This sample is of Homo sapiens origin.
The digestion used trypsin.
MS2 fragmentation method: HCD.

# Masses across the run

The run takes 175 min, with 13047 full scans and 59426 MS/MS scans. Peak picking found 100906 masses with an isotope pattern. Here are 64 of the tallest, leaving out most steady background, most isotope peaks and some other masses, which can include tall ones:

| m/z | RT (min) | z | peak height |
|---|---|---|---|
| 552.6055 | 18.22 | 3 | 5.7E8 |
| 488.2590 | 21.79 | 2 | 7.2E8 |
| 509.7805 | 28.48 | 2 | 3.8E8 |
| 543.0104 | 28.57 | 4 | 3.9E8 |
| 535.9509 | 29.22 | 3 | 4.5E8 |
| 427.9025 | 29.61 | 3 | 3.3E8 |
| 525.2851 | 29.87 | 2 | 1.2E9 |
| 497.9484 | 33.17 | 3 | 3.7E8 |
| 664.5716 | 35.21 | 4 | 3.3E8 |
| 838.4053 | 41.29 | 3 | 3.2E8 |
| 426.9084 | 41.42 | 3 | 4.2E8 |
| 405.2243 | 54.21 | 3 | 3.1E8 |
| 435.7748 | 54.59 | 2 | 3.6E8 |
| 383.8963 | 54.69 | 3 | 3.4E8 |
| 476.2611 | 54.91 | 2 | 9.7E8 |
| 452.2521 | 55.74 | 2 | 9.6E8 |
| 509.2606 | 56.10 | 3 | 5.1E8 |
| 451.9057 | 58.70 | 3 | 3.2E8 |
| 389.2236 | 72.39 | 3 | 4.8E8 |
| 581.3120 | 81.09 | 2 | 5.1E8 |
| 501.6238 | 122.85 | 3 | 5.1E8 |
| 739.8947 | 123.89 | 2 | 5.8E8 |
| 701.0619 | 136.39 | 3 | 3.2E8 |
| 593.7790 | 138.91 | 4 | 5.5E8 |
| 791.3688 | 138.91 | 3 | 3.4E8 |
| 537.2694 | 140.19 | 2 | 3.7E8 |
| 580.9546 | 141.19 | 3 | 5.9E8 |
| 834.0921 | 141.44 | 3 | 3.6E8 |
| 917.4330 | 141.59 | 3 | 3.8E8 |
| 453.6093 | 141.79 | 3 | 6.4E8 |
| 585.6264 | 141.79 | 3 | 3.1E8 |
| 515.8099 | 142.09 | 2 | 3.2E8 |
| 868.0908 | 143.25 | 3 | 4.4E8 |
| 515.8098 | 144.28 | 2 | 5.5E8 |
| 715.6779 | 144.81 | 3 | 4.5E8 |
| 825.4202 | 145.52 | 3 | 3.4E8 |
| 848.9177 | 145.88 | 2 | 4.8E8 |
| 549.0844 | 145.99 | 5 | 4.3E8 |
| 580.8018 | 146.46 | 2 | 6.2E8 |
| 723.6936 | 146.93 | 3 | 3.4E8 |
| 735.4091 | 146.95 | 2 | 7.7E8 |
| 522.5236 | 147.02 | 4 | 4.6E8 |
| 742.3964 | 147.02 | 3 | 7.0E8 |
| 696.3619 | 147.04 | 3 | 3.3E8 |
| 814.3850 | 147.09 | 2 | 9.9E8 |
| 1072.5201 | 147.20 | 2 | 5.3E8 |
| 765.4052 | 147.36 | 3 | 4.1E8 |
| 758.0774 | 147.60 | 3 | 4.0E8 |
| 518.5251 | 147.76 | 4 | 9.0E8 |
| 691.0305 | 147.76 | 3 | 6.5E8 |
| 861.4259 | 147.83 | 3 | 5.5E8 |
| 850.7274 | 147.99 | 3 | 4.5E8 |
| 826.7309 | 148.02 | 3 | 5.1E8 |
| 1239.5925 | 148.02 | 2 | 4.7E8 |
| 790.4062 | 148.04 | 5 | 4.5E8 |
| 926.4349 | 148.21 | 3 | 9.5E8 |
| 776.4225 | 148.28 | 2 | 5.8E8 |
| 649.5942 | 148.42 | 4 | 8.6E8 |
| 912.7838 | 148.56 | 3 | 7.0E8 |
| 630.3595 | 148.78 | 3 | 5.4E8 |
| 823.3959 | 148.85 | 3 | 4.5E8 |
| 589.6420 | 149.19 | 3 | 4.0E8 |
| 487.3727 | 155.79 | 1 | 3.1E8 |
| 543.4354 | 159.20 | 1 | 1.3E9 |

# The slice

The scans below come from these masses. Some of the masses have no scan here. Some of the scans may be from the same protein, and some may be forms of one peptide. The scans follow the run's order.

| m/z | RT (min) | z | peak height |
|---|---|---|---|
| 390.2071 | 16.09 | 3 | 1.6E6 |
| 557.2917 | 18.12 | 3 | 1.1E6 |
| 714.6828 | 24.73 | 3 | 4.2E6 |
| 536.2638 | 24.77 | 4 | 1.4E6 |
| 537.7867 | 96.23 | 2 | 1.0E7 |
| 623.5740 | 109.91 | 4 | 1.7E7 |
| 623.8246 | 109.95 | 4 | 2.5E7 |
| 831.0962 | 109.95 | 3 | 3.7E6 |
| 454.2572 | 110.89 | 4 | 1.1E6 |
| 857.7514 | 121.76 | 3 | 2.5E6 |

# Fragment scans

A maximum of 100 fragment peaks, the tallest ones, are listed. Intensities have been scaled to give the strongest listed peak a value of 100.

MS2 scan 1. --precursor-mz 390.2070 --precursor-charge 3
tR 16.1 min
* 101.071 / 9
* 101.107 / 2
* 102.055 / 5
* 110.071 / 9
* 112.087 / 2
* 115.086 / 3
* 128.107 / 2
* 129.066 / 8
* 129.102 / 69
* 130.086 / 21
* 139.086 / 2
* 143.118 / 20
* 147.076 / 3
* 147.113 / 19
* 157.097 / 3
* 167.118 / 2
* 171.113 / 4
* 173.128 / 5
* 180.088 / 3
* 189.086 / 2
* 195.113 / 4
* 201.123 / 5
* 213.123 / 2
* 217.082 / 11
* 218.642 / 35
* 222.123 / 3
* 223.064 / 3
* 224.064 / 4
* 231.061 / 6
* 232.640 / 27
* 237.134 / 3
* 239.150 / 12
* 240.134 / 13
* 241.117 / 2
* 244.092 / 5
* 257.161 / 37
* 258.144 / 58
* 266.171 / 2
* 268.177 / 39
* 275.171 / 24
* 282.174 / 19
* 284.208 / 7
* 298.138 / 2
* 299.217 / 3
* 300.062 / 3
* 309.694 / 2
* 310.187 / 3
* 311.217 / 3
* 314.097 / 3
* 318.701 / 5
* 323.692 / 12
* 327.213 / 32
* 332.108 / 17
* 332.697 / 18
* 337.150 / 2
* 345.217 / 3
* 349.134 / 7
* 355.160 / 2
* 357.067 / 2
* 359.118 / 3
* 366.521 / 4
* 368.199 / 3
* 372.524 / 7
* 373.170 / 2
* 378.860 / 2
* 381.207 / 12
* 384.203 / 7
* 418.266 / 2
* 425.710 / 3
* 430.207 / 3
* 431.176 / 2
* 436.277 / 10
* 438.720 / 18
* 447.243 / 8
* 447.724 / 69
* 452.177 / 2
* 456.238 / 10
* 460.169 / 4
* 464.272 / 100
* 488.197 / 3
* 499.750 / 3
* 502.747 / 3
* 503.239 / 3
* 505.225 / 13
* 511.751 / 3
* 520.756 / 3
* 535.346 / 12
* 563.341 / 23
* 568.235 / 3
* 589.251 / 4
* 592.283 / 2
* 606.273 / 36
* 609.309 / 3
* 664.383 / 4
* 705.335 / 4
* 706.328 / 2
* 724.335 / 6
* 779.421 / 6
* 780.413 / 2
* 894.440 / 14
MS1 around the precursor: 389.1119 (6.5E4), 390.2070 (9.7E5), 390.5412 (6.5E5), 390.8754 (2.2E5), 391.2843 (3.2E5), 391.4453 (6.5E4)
Ranked matches:
  GLRHVTDDQK (firm)
Source protein: Adenylyl cyclase-associated protein 2 (CAP2, P40123)
Interpreted peaks:
101.07: Q immonium
101.11: K immonium
110.07: H immonium
112.09: R-NH3 immonium
129.10: y1-H2O
130.09: y1-NH3
143.12: a2
147.11: y1
171.11: b2
173.13: internal-VT-CO
189.09: internal-TD-CO
201.12: internal-VT
217.08: internal-TD
231.06: internal-DD
232.64: b4++
237.13: internal-HV
244.09: internal-DQ
257.16: y2-H2O
258.14: y2-NH3
275.17: y2
282.17: b5++
299.22: a3
310.19: b3-NH3
314.10: internal-TDD-H2O
323.69: b6-H2O++
327.21: b3
332.11: internal-TDD
332.70: b6++
359.12: internal-DDQ
373.17: y3-NH3
381.21: b7-H2O++
384.20: prec-H2O+++
431.18: internal-VTDD
436.28: a4
438.72: b8-H2O++
447.24: b4-NH3
447.72: b8++
460.17: internal-TDDQ
464.27: b4
488.20: y4-NH3
499.75: y8++
502.75: b9-H2O++
503.24: b9-NH3++
505.23: y4
511.75: b9++
535.35: a5
563.34: b5
589.25: y5-NH3
606.27: y5
664.38: b6
705.34: y6
779.42: b7
894.44: b8

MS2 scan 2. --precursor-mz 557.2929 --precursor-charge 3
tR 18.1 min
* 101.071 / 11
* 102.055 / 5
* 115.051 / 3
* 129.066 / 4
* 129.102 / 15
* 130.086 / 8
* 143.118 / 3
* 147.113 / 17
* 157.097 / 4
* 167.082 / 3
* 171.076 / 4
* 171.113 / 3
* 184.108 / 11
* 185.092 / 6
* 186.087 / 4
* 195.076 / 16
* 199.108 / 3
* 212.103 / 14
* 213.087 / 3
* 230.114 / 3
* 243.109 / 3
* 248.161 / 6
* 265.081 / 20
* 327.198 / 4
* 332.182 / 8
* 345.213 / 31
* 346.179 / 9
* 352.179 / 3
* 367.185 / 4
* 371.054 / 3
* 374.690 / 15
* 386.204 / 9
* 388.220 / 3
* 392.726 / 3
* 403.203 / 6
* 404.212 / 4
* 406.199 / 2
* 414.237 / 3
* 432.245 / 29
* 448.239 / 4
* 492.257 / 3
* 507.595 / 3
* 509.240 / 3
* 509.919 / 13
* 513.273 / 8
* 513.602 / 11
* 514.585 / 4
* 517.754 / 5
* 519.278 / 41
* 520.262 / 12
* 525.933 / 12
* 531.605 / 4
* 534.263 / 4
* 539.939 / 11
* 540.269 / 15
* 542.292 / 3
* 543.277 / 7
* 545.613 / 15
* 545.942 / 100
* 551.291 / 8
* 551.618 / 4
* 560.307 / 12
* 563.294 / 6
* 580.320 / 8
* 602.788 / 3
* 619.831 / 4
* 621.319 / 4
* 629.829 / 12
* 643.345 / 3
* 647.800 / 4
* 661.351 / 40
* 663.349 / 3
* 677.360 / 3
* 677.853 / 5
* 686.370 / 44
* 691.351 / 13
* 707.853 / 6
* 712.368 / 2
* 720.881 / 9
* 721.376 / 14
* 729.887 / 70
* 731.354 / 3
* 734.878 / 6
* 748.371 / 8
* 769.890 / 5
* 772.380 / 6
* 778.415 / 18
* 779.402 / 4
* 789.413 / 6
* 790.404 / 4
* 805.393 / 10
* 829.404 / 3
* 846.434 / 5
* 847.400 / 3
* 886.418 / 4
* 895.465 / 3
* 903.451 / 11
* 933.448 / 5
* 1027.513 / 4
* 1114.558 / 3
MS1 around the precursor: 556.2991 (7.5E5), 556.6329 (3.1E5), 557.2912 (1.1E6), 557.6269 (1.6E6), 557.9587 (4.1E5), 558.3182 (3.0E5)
Ranked matches:
  NPSLRAQGGQTQSPTK (firm)
Source protein: Adenylyl cyclase-associated protein 2 (CAP2, P40123)
Interpreted peaks:
101.07: Q immonium
115.05: internal-GG
129.10: y1-H2O
130.09: y1-NH3
147.11: y1
157.10: internal-PS-CO
167.08: internal-PS-H2O
171.11: internal-PT-CO
184.11: a2
185.09: internal-PS
186.09: internal-QG
195.08: b2-NH3
199.11: internal-PT
212.10: b2
230.11: internal-QT
243.11: internal-QGG
248.16: y2
345.21: y3
386.20: y7-H2O++
404.21: b8-NH3++
414.24: y4-H2O
432.25: y4
519.28: y15+++
542.29: y5-H2O
543.28: y5-NH3
551.29: prec-H2O+++
551.62: prec-NH3+++
560.31: y5
621.32: y12-NH3++
629.83: y12++
643.35: y6-H2O
661.35: y6
677.36: y13-H2O++
677.85: y13-NH3++
686.37: y13++
720.88: y14-H2O++
721.38: y14-NH3++
729.89: y14++
772.38: y7-NH3
778.42: y15++
789.41: y7
829.40: y8-NH3
846.43: y8
886.42: y9-NH3
903.45: y9

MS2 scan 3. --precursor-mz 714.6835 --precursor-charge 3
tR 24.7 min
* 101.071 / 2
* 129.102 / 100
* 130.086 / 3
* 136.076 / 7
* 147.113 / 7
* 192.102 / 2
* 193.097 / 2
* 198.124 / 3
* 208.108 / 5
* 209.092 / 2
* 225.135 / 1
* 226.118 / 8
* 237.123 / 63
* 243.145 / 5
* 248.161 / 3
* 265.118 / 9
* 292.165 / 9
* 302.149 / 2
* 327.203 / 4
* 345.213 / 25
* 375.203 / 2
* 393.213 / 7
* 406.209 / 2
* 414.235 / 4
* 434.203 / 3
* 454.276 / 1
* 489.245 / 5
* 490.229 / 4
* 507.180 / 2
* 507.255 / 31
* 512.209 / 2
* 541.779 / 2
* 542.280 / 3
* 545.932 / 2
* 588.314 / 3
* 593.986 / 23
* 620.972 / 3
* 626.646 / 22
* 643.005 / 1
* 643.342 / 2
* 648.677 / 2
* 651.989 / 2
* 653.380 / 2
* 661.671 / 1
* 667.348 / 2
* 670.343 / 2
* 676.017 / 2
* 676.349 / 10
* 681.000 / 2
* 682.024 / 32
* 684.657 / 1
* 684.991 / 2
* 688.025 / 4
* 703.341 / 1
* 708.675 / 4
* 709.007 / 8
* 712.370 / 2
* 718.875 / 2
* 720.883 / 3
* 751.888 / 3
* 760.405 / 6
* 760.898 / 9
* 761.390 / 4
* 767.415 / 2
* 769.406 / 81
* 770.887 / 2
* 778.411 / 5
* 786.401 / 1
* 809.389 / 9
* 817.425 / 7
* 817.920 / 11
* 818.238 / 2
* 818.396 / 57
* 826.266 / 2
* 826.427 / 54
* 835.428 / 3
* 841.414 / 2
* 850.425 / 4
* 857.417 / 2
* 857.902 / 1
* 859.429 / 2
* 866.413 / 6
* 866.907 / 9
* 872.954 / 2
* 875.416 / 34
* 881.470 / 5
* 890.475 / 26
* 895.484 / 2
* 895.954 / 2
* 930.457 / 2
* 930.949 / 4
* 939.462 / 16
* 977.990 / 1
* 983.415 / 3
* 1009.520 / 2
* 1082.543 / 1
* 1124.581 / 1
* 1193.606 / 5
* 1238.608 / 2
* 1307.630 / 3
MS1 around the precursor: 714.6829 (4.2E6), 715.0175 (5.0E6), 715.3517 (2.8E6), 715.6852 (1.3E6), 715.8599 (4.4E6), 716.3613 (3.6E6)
Against scan 2, this peptide measures about 472.17 Da heavier. The peaks in common include that scan's y1, y2 and y3.
Ranked matches:
  TYKNPSLRAQGGQTQS(+79.97)PTK (firm)
Source protein: Adenylyl cyclase-associated protein 2 (CAP2, P40123)
Interpreted peaks:
101.07: Q immonium
129.10: y1-H2O
130.09: y1-NH3
136.08: Y immonium
147.11: y1
237.12: a2
243.15: internal-KN
248.16: y2
265.12: b2
292.17: internal-YK
327.20: y3-H2O
345.21: y3
375.20: b3-H2O
393.21: b3
406.21: internal-YKN
414.24: y4-H3PO4
454.28: internal-PSLR
489.25: b4-H2O
490.23: b4-NH3
507.26: b4
512.21: y4
626.65: y17+++
643.34: y6-H3PO4
681.00: y18+++
682.02: prec-H3PO4+++
708.68: prec-H2O+++
709.01: prec-NH3+++
720.88: y14-H3PO4++
751.89: b14++
769.41: y15-H3PO4++
809.39: y15-H2O++
818.40: y15++
826.43: y16-H3PO4++
850.43: b16-H3PO4++
866.41: y16-H2O++
866.91: y16-NH3++
875.42: y16++
890.48: y17-H3PO4++
930.46: y17-H2O++
930.95: y17-NH3++
939.46: y17++
983.42: y9

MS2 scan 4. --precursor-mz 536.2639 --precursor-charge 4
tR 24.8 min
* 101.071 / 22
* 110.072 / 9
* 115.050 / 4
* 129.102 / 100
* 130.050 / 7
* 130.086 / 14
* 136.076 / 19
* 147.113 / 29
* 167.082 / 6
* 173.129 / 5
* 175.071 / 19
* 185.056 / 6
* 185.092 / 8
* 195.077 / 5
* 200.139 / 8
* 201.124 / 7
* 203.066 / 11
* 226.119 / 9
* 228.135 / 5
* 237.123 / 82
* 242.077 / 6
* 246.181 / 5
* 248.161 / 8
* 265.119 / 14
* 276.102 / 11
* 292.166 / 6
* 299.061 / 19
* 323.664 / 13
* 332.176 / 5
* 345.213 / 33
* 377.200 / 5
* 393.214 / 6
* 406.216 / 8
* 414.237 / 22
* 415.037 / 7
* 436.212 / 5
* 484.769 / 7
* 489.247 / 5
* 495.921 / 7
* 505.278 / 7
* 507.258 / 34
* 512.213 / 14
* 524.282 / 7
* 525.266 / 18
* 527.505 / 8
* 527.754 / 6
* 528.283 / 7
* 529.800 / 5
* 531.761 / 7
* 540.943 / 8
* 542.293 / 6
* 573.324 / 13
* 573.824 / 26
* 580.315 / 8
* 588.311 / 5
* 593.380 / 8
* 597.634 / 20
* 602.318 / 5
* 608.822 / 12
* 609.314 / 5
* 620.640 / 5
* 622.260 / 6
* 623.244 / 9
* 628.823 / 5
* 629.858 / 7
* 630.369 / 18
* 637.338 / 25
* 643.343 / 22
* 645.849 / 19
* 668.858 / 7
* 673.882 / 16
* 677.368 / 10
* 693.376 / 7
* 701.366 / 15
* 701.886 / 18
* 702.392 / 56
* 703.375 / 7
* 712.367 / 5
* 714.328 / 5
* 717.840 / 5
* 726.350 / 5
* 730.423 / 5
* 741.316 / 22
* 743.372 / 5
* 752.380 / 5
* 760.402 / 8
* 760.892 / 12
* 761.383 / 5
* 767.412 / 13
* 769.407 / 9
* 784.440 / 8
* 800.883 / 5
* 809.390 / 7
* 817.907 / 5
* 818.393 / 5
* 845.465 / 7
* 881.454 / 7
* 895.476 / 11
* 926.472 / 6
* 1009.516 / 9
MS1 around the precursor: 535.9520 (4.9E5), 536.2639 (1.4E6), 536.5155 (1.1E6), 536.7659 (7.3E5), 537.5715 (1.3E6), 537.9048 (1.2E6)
Same neutral mass as scan 3, at another charge and at about the same time. The peaks in common include scan 3's b2, b3, b4, y1, y2, y3, y4 and y15++.
Ranked matches:
  TYKNPSLRAQGGQTQS(+79.97)PTK (firm)
Source protein: Adenylyl cyclase-associated protein 2 (CAP2, P40123)
Interpreted peaks:
101.07: Q immonium
129.10: y1-H2O
130.09: y1-NH3
136.08: Y immonium
147.11: y1
237.12: a2
248.16: y2
265.12: b2
345.21: y3
393.21: b3
406.22: b11+++
414.24: y4-H3PO4
489.25: b4-H2O
507.26: b4
512.21: y4
531.76: prec-H2O++++
542.29: y5-H3PO4
580.32: b10++
608.82: b11++
622.26: y5-H2O
623.24: y5-NH3
628.82: b12-NH3++
637.34: b12++
643.34: y6-H3PO4
677.37: y13-H3PO4++
701.37: b13++
717.84: y13-NH3++
726.35: y13++
741.32: y6
743.37: b14-NH3++
769.41: y15-H3PO4++
809.39: y15-H2O++
818.39: y15++

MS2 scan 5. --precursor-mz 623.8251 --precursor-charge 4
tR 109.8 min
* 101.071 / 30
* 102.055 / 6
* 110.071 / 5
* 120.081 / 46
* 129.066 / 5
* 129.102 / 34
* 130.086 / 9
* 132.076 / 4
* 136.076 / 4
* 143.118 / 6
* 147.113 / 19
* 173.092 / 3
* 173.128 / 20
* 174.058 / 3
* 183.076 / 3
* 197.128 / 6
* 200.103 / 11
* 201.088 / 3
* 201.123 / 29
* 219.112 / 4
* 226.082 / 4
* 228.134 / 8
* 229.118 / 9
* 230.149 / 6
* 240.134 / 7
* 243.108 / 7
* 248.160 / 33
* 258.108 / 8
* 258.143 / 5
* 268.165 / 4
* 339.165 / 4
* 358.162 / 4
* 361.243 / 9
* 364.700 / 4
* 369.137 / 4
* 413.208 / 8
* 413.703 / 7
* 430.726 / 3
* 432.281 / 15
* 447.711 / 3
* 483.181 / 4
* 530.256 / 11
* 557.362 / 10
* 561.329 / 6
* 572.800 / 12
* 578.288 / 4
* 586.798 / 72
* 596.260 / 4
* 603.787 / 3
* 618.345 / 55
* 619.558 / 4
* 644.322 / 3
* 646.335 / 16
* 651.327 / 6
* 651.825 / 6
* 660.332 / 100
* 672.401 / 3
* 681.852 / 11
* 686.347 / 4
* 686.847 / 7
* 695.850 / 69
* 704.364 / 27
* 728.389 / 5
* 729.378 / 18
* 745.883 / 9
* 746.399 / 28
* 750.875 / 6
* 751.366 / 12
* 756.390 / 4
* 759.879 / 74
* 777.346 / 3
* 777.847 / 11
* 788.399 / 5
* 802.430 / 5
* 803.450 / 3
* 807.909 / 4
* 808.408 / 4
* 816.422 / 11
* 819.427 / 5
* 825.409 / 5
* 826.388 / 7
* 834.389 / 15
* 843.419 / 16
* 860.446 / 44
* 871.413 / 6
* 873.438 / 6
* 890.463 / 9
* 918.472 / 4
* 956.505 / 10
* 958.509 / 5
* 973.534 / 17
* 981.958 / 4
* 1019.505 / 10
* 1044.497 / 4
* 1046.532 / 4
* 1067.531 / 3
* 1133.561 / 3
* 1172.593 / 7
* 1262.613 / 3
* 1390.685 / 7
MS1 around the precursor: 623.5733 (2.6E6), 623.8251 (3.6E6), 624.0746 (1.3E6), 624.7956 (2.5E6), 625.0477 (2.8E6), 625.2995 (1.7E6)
Ranked matches:
  KEESSPSRSALFAQLNQGEAITK with an M+1 precursor (firm)
Source protein: Adenylyl cyclase-associated protein 2 (CAP2, P40123)
Interpreted peaks:
101.07: Q immonium
102.06: E immonium
120.08: F immonium
129.10: y1-H2O
130.09: y1-NH3
147.11: y1
173.09: internal-EA-CO
183.08: internal-EA-H2O
200.10: internal-AQ
201.09: internal-EA
219.11: internal-FA
228.13: internal-LN
230.15: a2
240.13: b2-H2O
243.11: internal-NQ
248.16: y2
258.11: internal-GEA
258.14: b2
361.24: y3
364.70: y7-H2O++
430.73: y8++
432.28: y4
530.26: b10++
561.33: y5
578.29: b11-NH3++
586.80: b11++
618.35: y6
644.32: b18+++
651.33: b12-H2O++
651.83: b12-H2O++ M+1
660.33: b12++
686.85: b13-H2O++
695.85: b13++
728.39: y7-H2O
729.38: y7-NH3
746.40: y7
750.88: b14-H2O++
751.37: b14-NH3++
759.88: b14++
788.40: y22+++
807.91: b15-NH3++
808.41: b15-NH3++ M+1
816.42: b15++
843.42: y8-NH3
860.45: y8
873.44: b16++
956.51: y9-NH3
973.53: y9
1172.59: b11
1390.69: b13

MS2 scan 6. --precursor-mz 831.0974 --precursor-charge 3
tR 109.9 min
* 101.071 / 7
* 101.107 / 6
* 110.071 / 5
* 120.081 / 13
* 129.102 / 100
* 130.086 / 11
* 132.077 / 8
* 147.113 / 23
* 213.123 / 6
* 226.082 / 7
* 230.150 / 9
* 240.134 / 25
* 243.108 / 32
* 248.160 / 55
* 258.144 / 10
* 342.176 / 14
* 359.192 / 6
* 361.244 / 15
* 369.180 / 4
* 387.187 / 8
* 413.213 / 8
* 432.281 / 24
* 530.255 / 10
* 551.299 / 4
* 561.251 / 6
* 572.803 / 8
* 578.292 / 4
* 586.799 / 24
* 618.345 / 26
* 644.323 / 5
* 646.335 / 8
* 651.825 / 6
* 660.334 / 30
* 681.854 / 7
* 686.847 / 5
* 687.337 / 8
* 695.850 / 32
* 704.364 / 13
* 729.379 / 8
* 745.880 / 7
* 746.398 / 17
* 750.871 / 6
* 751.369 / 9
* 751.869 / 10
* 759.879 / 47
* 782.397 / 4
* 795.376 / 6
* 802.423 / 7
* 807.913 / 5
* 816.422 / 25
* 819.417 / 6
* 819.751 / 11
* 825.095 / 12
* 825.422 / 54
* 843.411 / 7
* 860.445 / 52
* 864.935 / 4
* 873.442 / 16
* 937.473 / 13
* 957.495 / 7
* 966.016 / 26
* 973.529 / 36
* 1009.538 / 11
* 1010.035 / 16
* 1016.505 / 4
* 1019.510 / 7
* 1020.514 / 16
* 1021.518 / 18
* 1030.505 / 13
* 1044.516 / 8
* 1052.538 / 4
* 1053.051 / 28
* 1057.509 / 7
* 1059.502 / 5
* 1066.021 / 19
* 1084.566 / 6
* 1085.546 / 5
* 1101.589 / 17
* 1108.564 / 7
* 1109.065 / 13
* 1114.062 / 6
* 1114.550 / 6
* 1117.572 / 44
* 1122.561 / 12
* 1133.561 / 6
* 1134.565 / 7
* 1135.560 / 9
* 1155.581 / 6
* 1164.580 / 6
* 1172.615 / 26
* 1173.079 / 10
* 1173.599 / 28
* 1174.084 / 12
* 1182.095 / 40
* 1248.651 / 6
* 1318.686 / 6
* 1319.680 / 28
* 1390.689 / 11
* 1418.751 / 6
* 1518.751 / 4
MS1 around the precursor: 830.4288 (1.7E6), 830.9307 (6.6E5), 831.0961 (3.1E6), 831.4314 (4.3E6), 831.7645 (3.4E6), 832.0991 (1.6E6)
Ranked matches:
  KEESSPSRSALFAQLNQGEAITK (firm)
Source protein: Adenylyl cyclase-associated protein 2 (CAP2, P40123)
Interpreted peaks:
101.07: Q immonium
101.11: a1
120.08: F immonium
129.10: y1-H2O
130.09: y1-NH3
147.11: y1
230.15: a2
240.13: b2-H2O
248.16: y2
258.14: b2
359.19: a3
361.24: y3
369.18: b3-H2O
387.19: b3
432.28: y4
530.26: b10++
551.30: y10++
561.25: b5
586.80: b11++
618.35: y6
660.33: b12++
686.85: b13-H2O++
687.34: b13-NH3++
695.85: b13++
729.38: y7-NH3
746.40: y7
750.87: b14-H2O++
751.37: b14-NH3++
751.87: b14-NH3++ M+1
759.88: b14++
807.91: b15-NH3++
816.42: b15++
825.10: prec-H2O+++
825.42: prec-NH3+++
843.41: y8-NH3
860.45: y8
864.94: b16-NH3++
873.44: b16++
937.47: b17++
966.02: y18++
973.53: y9
1009.54: y19++
1010.04: y19++ M+1
1030.51: b19++
1053.05: y20++
1057.51: b20-NH3++
1059.50: b10
1066.02: b20++
1084.57: y10-NH3
1101.59: y10
1108.56: y21-H2O++
1109.07: y21-NH3++
1117.57: y21++
1122.56: b21++
1164.58: b22-NH3++
1172.62: y11
1173.08: b22++
1182.10: y22++
1390.69: b13
1518.75: b14
Probably mixed in: NQVALNPQNTVFDAK/2 at m/z 829.93, with b2 243.11, b3 342.18, b4 413.21, y9 1019.51, y10 1133.56

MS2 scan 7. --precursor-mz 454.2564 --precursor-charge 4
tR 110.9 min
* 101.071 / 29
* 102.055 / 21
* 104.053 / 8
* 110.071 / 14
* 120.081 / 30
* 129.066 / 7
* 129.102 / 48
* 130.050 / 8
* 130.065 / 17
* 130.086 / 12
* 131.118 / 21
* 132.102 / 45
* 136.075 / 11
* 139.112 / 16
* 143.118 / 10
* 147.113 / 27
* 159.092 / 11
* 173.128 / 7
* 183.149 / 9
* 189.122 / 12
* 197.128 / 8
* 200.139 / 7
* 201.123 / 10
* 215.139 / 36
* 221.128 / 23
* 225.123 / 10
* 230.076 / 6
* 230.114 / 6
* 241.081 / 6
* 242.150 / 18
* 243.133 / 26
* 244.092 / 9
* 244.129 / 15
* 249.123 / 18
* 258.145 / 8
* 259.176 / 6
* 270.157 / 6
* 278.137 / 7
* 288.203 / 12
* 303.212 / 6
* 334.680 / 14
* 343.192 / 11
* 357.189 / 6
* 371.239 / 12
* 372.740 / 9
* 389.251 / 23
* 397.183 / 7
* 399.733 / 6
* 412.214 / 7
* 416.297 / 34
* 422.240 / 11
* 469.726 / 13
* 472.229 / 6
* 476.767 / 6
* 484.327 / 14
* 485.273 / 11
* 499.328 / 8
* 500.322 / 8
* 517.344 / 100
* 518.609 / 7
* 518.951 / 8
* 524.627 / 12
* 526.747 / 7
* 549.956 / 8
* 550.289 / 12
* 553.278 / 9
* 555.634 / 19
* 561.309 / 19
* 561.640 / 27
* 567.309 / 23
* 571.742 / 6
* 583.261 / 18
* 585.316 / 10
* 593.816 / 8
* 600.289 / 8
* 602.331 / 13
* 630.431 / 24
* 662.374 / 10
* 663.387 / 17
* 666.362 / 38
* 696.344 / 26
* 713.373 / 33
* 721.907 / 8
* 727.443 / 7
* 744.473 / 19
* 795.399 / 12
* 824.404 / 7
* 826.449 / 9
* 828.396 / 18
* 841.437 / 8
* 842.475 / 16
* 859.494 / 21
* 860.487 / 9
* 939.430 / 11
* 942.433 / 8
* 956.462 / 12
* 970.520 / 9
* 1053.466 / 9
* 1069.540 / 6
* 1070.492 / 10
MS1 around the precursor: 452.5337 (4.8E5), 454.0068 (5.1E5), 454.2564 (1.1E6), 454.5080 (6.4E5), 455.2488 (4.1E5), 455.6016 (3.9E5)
Ranked matches:
  IQERWLQDNLTLRK with an M+1 precursor (firm)
Source protein: DNA repair protein RAD50 (RAD50, Q92878)
Interpreted peaks:
101.07: Q immonium
102.06: E immonium
129.10: y1-H2O
130.09: y1-NH3
147.11: y1
159.09: W immonium
200.14: y3-NH3++
225.12: b2-NH3
242.15: b2
259.18: y4++
303.21: y2
343.19: a3
357.19: b5++
371.24: internal-TLR
372.74: y6++
416.30: y3
472.23: internal-ERW
484.33: internal-LTLR
485.27: y8-H2O++
499.33: y4-H2O
500.32: y4-NH3
517.34: y4
524.63: y12+++
567.31: y13+++
585.32: internal-ERWL
600.29: internal-QERW
630.43: y5
696.34: b5-NH3
713.37: b5
721.91: y11++
727.44: y6-NH3
744.47: y6
826.45: b6
842.48: y7-NH3
859.49: y7
970.52: y8-NH3
1069.54: b8

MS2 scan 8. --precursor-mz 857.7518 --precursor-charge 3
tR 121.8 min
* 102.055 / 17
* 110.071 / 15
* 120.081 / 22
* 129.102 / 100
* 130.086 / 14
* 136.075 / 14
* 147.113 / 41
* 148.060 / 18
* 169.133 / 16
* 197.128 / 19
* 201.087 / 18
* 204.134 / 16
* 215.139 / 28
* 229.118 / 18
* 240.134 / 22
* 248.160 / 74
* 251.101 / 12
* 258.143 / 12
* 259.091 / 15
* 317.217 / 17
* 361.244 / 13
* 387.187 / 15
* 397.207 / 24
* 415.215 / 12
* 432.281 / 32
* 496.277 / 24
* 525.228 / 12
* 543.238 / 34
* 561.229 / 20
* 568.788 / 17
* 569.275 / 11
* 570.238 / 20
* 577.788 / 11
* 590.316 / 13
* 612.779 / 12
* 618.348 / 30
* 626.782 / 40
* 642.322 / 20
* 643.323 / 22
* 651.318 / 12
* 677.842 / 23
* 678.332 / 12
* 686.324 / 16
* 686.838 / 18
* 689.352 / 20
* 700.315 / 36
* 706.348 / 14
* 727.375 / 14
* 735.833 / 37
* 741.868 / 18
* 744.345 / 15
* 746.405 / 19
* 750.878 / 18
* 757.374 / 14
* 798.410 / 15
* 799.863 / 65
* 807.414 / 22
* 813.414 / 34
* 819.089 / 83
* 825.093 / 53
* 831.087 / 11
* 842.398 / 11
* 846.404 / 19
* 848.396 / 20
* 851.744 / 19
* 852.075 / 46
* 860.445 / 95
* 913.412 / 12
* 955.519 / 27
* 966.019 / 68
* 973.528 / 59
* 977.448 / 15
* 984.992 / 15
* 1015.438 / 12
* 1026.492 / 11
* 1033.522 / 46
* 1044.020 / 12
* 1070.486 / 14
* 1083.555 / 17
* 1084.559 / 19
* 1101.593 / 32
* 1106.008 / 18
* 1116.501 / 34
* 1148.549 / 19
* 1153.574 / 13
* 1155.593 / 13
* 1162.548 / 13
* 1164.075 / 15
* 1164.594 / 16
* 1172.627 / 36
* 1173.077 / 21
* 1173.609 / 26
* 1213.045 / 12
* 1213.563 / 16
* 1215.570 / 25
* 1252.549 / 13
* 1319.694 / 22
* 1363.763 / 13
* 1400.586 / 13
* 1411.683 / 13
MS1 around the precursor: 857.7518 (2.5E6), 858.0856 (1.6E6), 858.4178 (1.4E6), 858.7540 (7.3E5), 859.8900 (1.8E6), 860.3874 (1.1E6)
Against scan 6, this peptide measures about 79.96 Da heavier. Shared peaks include that scan's y4, y6, y7, y8, y9, y10, y11 and y18++. Moved by the same mass, divided by the ion's charge: that scan's b10++ to 570.24, b11++ to 626.78, b12++ to 700.32, b13++ to 735.83, b14++ to 799.86.
Ranked matches:
  KEESS(+79.97)PSRSALFAQLNQGEAITK (fair)
  KEES(+79.97)SPSRSALFAQLNQGEAITK (speculative)
Localization is not certain.
Source protein: Adenylyl cyclase-associated protein 2 (CAP2, P40123)
Interpreted peaks (top candidate):
102.06: E immonium
120.08: F immonium
129.10: y1-H2O
130.09: y1-NH3
147.11: y1
197.13: internal-IT-H2O
201.09: internal-EA
215.14: internal-IT
240.13: b2-H2O
248.16: y2
258.14: b2
259.09: internal-EE
361.24: y3
387.19: b3
415.22: internal-EAIT
432.28: y4
543.24: b5-H3PO4
561.23: b10-H2O++
570.24: b10++
577.79: b11-H3PO4++
618.35: y6
626.78: b11++
700.32: b12++
735.83: b13++
746.41: y7
750.88: b14-H3PO4++
799.86: b14++
807.41: b15-H3PO4++
825.09: prec-H3PO4+++
851.74: prec-H2O+++
852.08: prec-NH3+++
860.45: y8
955.52: y9-H2O
966.02: y18++
973.53: y9
977.45: b17++
1070.49: b19++
1084.56: y10-NH3
1101.59: y10
1106.01: b20++
1148.55: y21-H2O++
1155.59: y11-NH3
1162.55: b21++
1164.08: b22-H3PO4++
1172.63: y11
1213.56: y22-NH3++
1252.55: b11
1319.69: y12

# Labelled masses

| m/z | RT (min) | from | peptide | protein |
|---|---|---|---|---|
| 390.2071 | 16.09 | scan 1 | GLRHVTDDQK | CAP2 |
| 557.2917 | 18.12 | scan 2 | NPSLRAQGGQTQSPTK | CAP2 |
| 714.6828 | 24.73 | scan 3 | TYKNPSLRAQGGQTQS(+79.97)PTK | CAP2 |
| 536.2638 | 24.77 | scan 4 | TYKNPSLRAQGGQTQS(+79.97)PTK | CAP2 |
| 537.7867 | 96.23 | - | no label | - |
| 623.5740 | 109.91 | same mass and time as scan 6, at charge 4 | KEESSPSRSALFAQLNQGEAITK | CAP2 |
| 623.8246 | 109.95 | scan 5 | KEESSPSRSALFAQLNQGEAITK with an M+1 precursor | CAP2 |
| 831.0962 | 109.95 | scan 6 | KEESSPSRSALFAQLNQGEAITK | CAP2 |
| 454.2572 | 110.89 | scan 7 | IQERWLQDNLTLRK with an M+1 precursor | RAD50 |
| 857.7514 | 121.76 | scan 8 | KEESS(+79.97)PSRSALFAQLNQGEAITK (site uncertain) | CAP2 |

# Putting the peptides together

- Scans 1, 2, 3, 4, 5, 6 and 8: 4 peptides of Adenylyl cyclase-associated protein 2 (CAP2, P40123). These scans cover residues 253-304 of its 477 residues.